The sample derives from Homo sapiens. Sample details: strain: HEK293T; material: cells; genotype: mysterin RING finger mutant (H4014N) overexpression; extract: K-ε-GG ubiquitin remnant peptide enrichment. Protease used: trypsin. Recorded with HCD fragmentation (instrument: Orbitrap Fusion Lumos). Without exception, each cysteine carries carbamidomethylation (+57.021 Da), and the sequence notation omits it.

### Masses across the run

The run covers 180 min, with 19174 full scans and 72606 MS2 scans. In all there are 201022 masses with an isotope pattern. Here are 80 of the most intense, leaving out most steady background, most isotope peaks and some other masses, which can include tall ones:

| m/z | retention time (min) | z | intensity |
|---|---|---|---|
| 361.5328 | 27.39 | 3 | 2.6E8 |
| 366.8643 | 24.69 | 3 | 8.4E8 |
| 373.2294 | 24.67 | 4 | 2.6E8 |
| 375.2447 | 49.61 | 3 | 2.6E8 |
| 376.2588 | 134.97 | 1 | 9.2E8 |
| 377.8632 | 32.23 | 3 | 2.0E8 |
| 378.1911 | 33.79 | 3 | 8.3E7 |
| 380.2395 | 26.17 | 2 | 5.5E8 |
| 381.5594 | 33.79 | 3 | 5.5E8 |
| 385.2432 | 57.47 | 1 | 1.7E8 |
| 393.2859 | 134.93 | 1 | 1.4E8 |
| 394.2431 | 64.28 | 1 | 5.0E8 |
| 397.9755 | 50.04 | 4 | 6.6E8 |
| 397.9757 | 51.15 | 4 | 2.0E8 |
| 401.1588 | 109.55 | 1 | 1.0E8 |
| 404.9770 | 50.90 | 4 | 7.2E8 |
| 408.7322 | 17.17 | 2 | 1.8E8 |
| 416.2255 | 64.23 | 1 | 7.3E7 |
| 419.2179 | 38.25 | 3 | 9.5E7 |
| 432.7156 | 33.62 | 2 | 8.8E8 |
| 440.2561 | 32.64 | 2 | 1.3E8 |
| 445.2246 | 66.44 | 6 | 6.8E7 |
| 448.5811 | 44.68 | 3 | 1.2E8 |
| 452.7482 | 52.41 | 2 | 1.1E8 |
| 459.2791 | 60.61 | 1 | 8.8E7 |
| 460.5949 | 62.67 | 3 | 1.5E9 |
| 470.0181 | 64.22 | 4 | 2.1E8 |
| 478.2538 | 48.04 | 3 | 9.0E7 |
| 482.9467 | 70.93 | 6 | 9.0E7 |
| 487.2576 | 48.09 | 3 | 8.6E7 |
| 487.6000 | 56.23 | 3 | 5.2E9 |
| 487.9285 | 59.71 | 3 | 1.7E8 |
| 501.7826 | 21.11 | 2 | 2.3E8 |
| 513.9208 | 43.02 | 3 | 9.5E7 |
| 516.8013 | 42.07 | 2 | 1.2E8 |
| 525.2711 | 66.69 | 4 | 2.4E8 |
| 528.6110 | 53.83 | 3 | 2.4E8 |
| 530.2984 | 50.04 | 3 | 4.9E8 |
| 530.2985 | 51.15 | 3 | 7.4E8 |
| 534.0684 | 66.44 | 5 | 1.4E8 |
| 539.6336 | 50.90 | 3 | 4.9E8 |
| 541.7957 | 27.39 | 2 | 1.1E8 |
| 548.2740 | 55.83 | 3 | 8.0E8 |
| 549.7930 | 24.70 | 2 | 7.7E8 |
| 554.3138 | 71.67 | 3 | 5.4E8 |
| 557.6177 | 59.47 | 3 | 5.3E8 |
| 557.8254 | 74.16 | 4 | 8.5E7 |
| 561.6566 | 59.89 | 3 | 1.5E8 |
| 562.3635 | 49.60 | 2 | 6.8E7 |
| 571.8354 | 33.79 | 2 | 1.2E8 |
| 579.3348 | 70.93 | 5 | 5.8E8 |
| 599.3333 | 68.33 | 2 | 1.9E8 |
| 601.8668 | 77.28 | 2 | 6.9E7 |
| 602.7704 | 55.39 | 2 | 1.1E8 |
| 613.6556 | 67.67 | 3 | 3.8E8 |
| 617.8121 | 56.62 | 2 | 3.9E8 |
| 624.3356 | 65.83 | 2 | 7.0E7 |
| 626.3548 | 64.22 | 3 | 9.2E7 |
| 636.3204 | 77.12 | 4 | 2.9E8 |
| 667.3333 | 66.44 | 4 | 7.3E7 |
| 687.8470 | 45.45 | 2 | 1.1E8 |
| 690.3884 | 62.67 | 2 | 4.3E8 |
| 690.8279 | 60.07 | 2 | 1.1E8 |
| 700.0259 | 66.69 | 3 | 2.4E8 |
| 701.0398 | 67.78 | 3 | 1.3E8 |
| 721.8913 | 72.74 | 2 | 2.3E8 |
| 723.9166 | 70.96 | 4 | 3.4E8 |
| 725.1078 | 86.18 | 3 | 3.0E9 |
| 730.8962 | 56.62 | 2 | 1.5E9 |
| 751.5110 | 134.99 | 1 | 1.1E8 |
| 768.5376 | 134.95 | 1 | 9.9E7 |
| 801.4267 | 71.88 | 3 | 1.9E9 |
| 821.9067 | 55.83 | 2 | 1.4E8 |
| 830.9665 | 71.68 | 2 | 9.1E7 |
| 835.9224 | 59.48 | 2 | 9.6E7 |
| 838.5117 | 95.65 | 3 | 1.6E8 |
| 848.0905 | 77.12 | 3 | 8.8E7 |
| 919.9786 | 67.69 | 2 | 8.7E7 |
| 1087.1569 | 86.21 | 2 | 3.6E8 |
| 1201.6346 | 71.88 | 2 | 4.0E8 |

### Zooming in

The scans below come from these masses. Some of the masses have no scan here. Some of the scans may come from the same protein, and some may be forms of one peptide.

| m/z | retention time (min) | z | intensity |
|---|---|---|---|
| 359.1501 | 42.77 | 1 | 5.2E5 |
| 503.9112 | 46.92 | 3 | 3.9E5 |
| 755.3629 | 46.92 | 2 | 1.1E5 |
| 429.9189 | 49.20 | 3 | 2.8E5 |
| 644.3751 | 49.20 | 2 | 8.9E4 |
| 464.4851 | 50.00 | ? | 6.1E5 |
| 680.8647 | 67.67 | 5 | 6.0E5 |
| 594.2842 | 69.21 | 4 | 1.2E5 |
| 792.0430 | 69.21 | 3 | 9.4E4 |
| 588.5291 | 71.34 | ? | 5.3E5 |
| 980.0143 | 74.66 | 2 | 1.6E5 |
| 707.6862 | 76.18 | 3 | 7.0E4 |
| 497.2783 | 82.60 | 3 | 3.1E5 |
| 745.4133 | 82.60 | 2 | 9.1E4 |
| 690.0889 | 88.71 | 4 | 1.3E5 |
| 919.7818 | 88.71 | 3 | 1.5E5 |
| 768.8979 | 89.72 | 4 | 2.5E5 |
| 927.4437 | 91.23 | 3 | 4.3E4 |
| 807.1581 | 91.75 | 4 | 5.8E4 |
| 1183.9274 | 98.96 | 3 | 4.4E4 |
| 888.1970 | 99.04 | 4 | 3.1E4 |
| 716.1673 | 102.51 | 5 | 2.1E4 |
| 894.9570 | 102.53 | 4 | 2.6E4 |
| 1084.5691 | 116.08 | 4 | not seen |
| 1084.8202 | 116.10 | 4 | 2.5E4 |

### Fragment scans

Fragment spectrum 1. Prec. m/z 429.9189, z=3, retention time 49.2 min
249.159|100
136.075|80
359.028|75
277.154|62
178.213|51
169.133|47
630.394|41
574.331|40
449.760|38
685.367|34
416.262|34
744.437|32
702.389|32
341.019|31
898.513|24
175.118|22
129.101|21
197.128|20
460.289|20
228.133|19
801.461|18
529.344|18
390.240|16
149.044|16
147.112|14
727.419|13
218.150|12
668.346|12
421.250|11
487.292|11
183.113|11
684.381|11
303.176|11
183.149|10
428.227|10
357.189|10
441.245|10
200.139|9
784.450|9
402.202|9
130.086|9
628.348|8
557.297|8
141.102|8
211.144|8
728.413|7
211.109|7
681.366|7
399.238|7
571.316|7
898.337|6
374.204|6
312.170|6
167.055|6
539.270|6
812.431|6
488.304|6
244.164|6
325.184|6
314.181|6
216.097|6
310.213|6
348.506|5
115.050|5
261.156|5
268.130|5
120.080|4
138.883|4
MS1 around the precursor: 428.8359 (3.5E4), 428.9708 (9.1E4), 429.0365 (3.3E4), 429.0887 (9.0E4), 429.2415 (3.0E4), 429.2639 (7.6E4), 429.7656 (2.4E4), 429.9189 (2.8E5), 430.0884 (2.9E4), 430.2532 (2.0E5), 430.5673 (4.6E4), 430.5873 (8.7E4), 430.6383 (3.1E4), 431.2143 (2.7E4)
Call: LYLPVQNK[GG]AK
Chance of being right: 99%
From: Cilia- and flagella-associated protein 20 (CFAP20, Q9Y6A4)
Interpreted peaks: 129.10 is y1-H2O, 130.09 is y1-NH3, 136.08 is Y immonium, 147.11 is y1, 169.13 is int(PV-CO), 183.15 is int(LP-CO), 197.13 is int(PV), 200.14 is y2-H2O, 211.14 is int(LP), 218.15 is y2, 228.13 is int(VQ), 249.16 is a2, 277.15 is b2, 310.21 is int(LPV), 314.18 is int(K[GG]A), 357.19 is int(NK[GG]), 390.24 is b3, 428.23 is int(NK[GG]A), 441.25 is y7-NH3 2+, 449.76 is y7 2+, 460.29 is y3, 487.29 is b4, 557.30 is y4-NH3, 571.32 is b9 2+, 574.33 is y4, 681.37 is int(PVQNK[GG]), 685.37 is y5-NH3, 702.39 is y5, 801.46 is y6, 898.51 is y7

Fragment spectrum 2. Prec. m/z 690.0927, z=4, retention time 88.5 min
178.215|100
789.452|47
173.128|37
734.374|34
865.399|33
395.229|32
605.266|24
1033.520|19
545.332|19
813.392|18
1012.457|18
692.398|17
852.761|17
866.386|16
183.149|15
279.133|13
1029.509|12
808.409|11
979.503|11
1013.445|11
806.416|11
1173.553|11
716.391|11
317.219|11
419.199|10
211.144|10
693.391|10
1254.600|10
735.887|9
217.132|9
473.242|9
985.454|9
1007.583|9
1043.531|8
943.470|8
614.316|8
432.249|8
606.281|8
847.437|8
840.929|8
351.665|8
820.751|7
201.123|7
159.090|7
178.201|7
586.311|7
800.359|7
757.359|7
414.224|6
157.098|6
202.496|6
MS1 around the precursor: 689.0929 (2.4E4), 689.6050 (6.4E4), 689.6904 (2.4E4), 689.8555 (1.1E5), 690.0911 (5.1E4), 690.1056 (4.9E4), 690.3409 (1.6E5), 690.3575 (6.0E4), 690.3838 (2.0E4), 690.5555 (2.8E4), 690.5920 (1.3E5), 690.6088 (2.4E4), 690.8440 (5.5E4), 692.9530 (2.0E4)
Call: GFRDEPYFK[GG]EELVDEPFLDLGK
Chance of being right: 99%
From: InaD-like protein (PATJ, Q8NI35)
Interpreted peaks: 317.22 is y3, 351.67 is b6 2+, 395.23 is y7 2+, 432.25 is y4, 473.24 is int(PFLD), 545.33 is y5, 605.27 is b5, 614.32 is int(K[GG]EEL), 692.40 is y6, 789.45 is y7, 813.39 is b12 2+, 865.40 is b7, 1012.46 is b8, 1033.52 is y9, 1254.60 is b9

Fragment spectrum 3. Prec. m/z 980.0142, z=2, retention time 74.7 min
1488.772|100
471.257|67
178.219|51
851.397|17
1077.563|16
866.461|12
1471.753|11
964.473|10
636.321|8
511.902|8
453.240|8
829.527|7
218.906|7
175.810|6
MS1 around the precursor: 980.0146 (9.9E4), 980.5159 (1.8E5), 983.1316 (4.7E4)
Call: DLK[GG]PSNLLLNTTCDLK
Chance of being right: 45%
Other possibilities: DLK[GG]PSNLLINTTCDLK (confidence 45%)
From: Mitogen-activated protein kinase 3 (MAPK3, P27361) (or a close relative)
Interpreted peaks (top candidate): 471.26 is b3, 851.40 is y7, 964.47 is y8, 1077.56 is y9, 1471.75 is y13-NH3, 1488.77 is y13

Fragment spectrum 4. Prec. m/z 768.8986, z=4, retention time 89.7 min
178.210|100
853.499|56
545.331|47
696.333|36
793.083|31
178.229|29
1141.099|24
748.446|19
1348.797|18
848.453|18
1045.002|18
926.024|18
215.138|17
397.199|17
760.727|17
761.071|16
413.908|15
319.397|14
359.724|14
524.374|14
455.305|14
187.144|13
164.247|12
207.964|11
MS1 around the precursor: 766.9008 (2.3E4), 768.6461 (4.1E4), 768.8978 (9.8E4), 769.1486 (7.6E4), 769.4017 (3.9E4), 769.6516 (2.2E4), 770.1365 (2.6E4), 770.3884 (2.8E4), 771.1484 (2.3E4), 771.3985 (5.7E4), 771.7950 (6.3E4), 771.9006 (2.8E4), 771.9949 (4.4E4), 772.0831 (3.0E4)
Call: no confident match

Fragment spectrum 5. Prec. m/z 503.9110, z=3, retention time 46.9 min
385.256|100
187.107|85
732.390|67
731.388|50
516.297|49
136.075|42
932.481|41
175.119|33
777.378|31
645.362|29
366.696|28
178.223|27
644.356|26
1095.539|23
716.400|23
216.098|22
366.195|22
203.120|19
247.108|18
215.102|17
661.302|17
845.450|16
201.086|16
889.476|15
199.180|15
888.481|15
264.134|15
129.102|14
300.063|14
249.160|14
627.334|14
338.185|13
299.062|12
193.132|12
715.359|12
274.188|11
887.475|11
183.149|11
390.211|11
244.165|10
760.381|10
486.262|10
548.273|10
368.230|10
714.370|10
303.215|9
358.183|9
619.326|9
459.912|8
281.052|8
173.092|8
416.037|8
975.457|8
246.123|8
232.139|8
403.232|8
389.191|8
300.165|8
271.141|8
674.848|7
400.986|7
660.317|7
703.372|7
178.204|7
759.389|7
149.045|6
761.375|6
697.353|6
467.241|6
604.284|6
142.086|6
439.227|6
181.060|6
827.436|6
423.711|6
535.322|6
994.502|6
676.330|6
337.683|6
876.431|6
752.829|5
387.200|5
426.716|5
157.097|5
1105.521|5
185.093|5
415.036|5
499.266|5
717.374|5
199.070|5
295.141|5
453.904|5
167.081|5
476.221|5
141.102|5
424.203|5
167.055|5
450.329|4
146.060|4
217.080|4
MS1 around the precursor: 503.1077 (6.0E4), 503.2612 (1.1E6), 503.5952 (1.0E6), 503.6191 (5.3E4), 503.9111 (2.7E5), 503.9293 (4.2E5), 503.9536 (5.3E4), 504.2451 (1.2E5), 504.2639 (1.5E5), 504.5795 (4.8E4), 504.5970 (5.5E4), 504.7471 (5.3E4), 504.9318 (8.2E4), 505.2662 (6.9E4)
Call: DVAEYSEAK[GG]EVR
Chance of being right: 99%
From: Solute carrier family 26 member 6 (SLC26A6, Q9BXS9)
Interpreted peaks: 136.08 is Y immonium, 175.12 is y1, 187.11 is a2, 215.10 is b2, 274.19 is y2, 403.23 is y3, 548.27 is y8 2+, 604.28 is y9-NH3 2+, 645.36 is y4, 716.40 is y5, 827.44 is y6-H2O, 845.45 is y6, 932.48 is y7, 1095.54 is y8

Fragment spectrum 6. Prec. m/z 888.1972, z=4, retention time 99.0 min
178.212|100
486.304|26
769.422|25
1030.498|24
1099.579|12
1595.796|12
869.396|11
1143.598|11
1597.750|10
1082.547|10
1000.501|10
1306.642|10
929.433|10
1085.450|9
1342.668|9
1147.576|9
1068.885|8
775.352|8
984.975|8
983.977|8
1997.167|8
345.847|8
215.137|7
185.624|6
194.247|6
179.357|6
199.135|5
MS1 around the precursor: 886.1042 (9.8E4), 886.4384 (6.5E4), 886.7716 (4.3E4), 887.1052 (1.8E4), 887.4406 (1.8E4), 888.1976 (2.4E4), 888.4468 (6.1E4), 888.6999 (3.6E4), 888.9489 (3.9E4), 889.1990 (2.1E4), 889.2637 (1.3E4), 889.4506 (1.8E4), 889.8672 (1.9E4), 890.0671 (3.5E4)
Call: ITDNDIQSLVLEIEGTNVSTTYITCPADPK[GG]K
Chance of being right: 90%
From: Cilia- and flagella-associated protein 20 (CFAP20, Q9Y6A4)
Interpreted peaks: 215.14 is b2, 486.30 is y3, 769.42 is y6, 869.40 is b8-H2O, 929.43 is y7, 983.98 is y17 2+, 1000.50 is b9, 1030.50 is y8, 1082.55 is b10-NH3, 1099.58 is b10, 1143.60 is y9, 1306.64 is y10, 1595.80 is y13

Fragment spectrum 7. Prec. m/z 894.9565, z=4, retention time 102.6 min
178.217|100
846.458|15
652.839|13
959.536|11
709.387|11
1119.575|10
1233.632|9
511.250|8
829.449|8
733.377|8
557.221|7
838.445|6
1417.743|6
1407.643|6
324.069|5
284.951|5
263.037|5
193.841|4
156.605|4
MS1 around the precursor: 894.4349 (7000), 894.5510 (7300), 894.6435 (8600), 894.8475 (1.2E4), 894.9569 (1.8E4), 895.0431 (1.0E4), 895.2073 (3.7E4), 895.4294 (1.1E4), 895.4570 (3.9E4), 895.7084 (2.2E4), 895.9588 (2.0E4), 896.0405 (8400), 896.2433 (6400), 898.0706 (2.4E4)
Call: HYLDQLNHILGILGSPSQEDLNCIINMK[GG]AR
Chance of being right: 90%
From: Mitogen-activated protein kinase 3 (MAPK3, P27361)
Interpreted peaks: 511.25 is b8 2+, 557.22 is int(PSQED), 652.84 is b11 2+, 709.39 is b12 2+, 733.38 is y5, 829.45 is y6-NH3, 846.46 is y6, 959.54 is y7, 1119.58 is y8, 1233.63 is y9, 1417.74 is b12

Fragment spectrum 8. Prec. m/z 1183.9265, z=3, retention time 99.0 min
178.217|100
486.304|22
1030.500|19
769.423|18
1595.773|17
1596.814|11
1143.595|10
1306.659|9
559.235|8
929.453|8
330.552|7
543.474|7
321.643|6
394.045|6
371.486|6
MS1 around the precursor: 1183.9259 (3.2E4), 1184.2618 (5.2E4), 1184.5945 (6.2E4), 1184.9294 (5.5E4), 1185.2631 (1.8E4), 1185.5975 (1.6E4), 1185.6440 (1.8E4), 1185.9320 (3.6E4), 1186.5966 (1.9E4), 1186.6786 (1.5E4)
The same neutral mass as scan 6, at another charge and at about the same time. The peaks in common include scan 6's y3, y6, y7, y8, y9, y10 and y13.
Call: ITDNDIQSLVLEIEGTNVSTTYITCPADPK[GG]K
Chance of being right: 90%
From: Cilia- and flagella-associated protein 20 (CFAP20, Q9Y6A4)
Interpreted peaks: 486.30 is y3, 559.24 is b5, 769.42 is y6, 929.45 is y7, 1030.50 is y8, 1143.60 is y9, 1306.66 is y10, 1595.77 is y13

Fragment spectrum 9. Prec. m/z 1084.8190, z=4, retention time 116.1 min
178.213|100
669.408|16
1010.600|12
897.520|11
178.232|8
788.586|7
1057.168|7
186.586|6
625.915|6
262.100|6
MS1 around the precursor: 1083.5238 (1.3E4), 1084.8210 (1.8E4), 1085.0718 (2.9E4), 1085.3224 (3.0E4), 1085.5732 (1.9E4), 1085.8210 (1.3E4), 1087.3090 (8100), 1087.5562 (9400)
Call: FDDLENLNSLAK[GG]TSLDLGMIPNDVQGPSLLIDLPVVAQR selected as M+1
Chance of being right: 55%
Other possibilities: something unlisted (confidence 45%)
From: InaD-like protein (PATJ, Q8NI35), if the peptide is right
Interpreted peaks: 669.41 is y6, 897.52 is y8, 1010.60 is y9

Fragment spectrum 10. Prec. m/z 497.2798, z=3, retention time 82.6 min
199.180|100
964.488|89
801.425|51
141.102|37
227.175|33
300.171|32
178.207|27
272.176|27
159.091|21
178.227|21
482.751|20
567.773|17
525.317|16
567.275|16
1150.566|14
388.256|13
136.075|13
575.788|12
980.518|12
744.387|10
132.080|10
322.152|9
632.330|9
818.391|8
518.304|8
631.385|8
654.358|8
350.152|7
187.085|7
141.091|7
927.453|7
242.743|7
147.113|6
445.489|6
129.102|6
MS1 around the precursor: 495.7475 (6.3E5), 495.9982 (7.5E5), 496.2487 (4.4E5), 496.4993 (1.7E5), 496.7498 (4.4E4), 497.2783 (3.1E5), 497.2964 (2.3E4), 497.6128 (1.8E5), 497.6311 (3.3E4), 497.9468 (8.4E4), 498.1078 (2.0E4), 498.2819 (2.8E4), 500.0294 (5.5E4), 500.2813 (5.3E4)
Call: LILWYFEHQLK
Chance of being right: 99%
From: CCAAT/enhancer-binding protein zeta (CEBPZ, Q03701)
Interpreted peaks: 129.10 is y1-H2O, 136.08 is Y immonium, 147.11 is y1, 159.09 is W immonium, 199.18 is a2, 227.18 is b2, 272.18 is int(LW-CO), 300.17 is int(LW), 350.15 is int(WY), 388.26 is y3, 482.75 is y7 2+, 525.32 is y4, 567.28 is y8-NH3 2+, 567.77 is y8-NH3 2+ isotope, 575.79 is y8 2+, 632.33 is y9 2+, 654.36 is y5, 801.43 is y6, 964.49 is y7, 1150.57 is y8

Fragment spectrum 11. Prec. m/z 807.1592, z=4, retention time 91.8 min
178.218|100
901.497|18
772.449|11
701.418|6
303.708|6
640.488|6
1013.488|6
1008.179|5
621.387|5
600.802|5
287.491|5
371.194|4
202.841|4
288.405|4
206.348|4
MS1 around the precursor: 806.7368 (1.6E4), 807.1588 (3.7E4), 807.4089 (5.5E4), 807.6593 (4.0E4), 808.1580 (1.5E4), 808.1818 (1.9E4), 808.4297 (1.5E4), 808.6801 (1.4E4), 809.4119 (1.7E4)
Call: VALEQQLAEEK[GG]HTPESCFIEAAIQELK
Chance of being right: 60%
Other possibilities: something unlisted (confidence 40%)
From: E3 ubiquitin-protein ligase RNF10 (RNF10, Q8N5U6), if the peptide is right
Interpreted peaks: 701.42 is y6, 772.45 is y7, 901.50 is y8

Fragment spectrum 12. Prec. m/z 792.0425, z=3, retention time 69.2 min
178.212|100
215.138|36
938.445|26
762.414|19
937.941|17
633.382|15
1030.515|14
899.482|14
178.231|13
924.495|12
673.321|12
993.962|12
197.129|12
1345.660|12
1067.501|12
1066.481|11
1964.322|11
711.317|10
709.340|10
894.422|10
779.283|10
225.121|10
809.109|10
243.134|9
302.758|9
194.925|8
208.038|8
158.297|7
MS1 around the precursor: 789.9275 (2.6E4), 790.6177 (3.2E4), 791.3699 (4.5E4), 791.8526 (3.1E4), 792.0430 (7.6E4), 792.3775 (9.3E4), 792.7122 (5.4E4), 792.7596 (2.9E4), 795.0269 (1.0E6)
Call: EIEQSK[GG]EAWEMHEFLTPR
Chance of being right: 90%
From: InaD-like protein (PATJ, Q8NI35)
Interpreted peaks: 215.14 is a2, 225.12 is b2-H2O, 243.13 is b2, 633.38 is y5, 673.32 is y10 2+, 762.41 is y6, 894.42 is y13 2+, 899.48 is y7, 937.94 is y14 2+, 938.45 is y14 2+ isotope, 1030.52 is y8, 1066.48 is y16 2+, 1345.66 is y10

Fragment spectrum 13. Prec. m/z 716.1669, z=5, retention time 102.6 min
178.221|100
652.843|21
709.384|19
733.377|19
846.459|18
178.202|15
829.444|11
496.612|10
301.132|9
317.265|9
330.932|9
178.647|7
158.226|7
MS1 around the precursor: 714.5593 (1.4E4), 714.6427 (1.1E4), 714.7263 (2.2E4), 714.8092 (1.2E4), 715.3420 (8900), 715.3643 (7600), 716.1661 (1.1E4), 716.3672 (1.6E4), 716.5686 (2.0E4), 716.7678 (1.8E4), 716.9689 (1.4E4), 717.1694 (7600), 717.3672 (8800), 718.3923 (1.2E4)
Same neutral mass as scan 7, at another charge and at about the same time. Shared peaks include that scan's b11 2+, b12 2+, y5 and y6.
Call: HYLDQLNHILGILGSPSQEDLNCIINMK[GG]AR
Chance of being right: 60%
Other possibilities: something unlisted (confidence 40%)
From: Mitogen-activated protein kinase 3 (MAPK3, P27361), if the peptide is right
Interpreted peaks: 301.13 is b2, 652.84 is b11 2+, 709.38 is b12 2+, 733.38 is y5, 829.44 is y6-NH3, 846.46 is y6

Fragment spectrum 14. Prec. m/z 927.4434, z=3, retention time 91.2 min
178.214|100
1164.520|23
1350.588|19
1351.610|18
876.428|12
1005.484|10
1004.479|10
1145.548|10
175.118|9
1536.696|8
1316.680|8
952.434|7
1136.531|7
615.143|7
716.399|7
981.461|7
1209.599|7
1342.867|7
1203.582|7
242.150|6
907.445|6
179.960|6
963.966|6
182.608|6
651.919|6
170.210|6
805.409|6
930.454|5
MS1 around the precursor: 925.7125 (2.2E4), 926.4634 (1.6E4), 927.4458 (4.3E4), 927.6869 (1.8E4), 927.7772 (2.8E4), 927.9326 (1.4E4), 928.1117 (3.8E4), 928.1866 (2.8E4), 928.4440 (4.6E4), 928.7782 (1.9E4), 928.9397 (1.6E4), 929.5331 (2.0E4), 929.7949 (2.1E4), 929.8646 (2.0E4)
Call: VNFK[GG]QVDDLASVWCQCGELELR
Chance of being right: 90%
From: Pre-mRNA-splicing factor SYF1 (XAB2, Q9HCS7)
Interpreted peaks: 175.12 is y1, 716.40 is y6, 876.43 is y7, 1004.48 is y8, 1005.48 is y8 isotope, 1164.52 is y9, 1350.59 is y10, 1536.70 is y12

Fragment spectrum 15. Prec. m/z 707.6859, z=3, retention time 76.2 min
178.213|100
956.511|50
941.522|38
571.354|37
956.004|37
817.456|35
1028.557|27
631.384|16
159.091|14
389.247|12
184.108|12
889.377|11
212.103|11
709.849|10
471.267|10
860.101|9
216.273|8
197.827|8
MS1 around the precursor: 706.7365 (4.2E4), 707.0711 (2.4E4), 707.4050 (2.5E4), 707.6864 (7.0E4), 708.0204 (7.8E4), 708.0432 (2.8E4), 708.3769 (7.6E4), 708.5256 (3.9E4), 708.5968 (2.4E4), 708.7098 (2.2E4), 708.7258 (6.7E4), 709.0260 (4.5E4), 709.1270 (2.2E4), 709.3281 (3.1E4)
Call: NPLFCGAENTSLWELK[GG]K
Chance of being right: 80%
Other possibilities: NPLFCGAENTSLWELKK[GG] (confidence 5%)
From: CCAAT/enhancer-binding protein zeta (CEBPZ, Q03701)
Interpreted peaks (top candidate): 159.09 is W immonium, 184.11 is a2, 212.10 is b2, 389.25 is y2, 631.38 is y4, 817.46 is y5, 889.38 is b8

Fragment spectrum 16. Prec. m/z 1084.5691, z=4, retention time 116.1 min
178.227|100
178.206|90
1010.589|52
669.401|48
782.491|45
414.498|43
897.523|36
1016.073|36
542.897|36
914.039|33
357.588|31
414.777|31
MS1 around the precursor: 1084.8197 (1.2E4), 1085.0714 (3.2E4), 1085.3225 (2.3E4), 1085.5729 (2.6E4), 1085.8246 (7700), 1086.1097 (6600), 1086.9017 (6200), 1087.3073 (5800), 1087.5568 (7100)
Call: FDDLENLNSLAK[GG]TSLDLGMIPNDVQGPSLLIDLPVVAQR
Chance of being right: 60%
Other possibilities: something unlisted (confidence 40%)
From: InaD-like protein (PATJ, Q8NI35), if the peptide is right
Interpreted peaks: 669.40 is y6, 782.49 is y7, 897.52 is y8, 1010.59 is y9, 1016.07 is y19 2+

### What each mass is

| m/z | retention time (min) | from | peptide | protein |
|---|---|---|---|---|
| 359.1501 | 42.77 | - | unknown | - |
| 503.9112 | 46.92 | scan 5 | DVAEYSEAK[GG]EVR | SLC26A6 |
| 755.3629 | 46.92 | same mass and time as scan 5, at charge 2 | DVAEYSEAK[GG]EVR | SLC26A6 |
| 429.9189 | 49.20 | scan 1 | LYLPVQNK[GG]AK | CFAP20 |
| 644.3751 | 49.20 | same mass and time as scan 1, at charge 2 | LYLPVQNK[GG]AK | CFAP20 |
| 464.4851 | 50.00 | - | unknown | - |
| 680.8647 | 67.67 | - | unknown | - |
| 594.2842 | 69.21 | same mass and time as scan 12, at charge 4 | EIEQSK[GG]EAWEMHEFLTPR | PATJ |
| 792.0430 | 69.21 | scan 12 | EIEQSK[GG]EAWEMHEFLTPR | PATJ |
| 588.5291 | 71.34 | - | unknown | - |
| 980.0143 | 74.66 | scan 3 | DLK[GG]PSNLLLNTTCDLK (I or L uncertain) | MAPK3 (or a close relative) |
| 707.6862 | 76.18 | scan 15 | NPLFCGAENTSLWELK[GG]K (site uncertain) | CEBPZ |
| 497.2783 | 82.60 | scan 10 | LILWYFEHQLK | CEBPZ |
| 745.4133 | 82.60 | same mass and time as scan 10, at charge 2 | LILWYFEHQLK | CEBPZ |
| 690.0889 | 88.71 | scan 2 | GFRDEPYFK[GG]EELVDEPFLDLGK | PATJ |
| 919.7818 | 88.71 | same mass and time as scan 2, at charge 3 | GFRDEPYFK[GG]EELVDEPFLDLGK | PATJ |
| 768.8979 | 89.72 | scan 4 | unknown | - |
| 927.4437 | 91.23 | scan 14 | VNFK[GG]QVDDLASVWCQCGELELR | XAB2 |
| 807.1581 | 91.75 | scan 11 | VALEQQLAEEK[GG]HTPESCFIEAAIQELK (uncertain) | RNF10, if the peptide is right |
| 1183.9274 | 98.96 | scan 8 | ITDNDIQSLVLEIEGTNVSTTYITCPADPK[GG]K | CFAP20 |
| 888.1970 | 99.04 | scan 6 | ITDNDIQSLVLEIEGTNVSTTYITCPADPK[GG]K | CFAP20 |
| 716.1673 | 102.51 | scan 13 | HYLDQLNHILGILGSPSQEDLNCIINMK[GG]AR (uncertain) | MAPK3, if the peptide is right |
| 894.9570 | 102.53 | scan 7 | HYLDQLNHILGILGSPSQEDLNCIINMK[GG]AR | MAPK3 |
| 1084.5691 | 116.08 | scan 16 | FDDLENLNSLAK[GG]TSLDLGMIPNDVQGPSLLIDLPVVAQR (uncertain) | PATJ, if the peptide is right |
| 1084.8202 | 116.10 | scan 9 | FDDLENLNSLAK[GG]TSLDLGMIPNDVQGPSLLIDLPVVAQR selected as M+1 (uncertain) | PATJ, if the peptide is right |

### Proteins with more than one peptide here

- Scans 1, 6 and 8: 2 peptides of Cilia- and flagella-associated protein 20 (CFAP20, Q9Y6A4). These scans cover residues 37-67 and 183-192 of its 193 residues.
- Scans 2 and 12: 2 peptides of InaD-like protein (PATJ, Q8NI35). These scans cover residues 814-835 and 843-860 of its 1801 residues. Scans 9 and 16 may belong here too.
- Scans 3 and 7: 2 peptides of Mitogen-activated protein kinase 3 (MAPK3, P27361). These scans cover residues 166-181 and 249-278 of its 379 residues. 1 of the peptides could also come from a close relative. Scan 13 may belong here too.
- Scans 10 and 15: 2 peptides of CCAAT/enhancer-binding protein zeta (CEBPZ, Q03701). These scans cover residues 330-340 and 702-718 of its 1054 residues.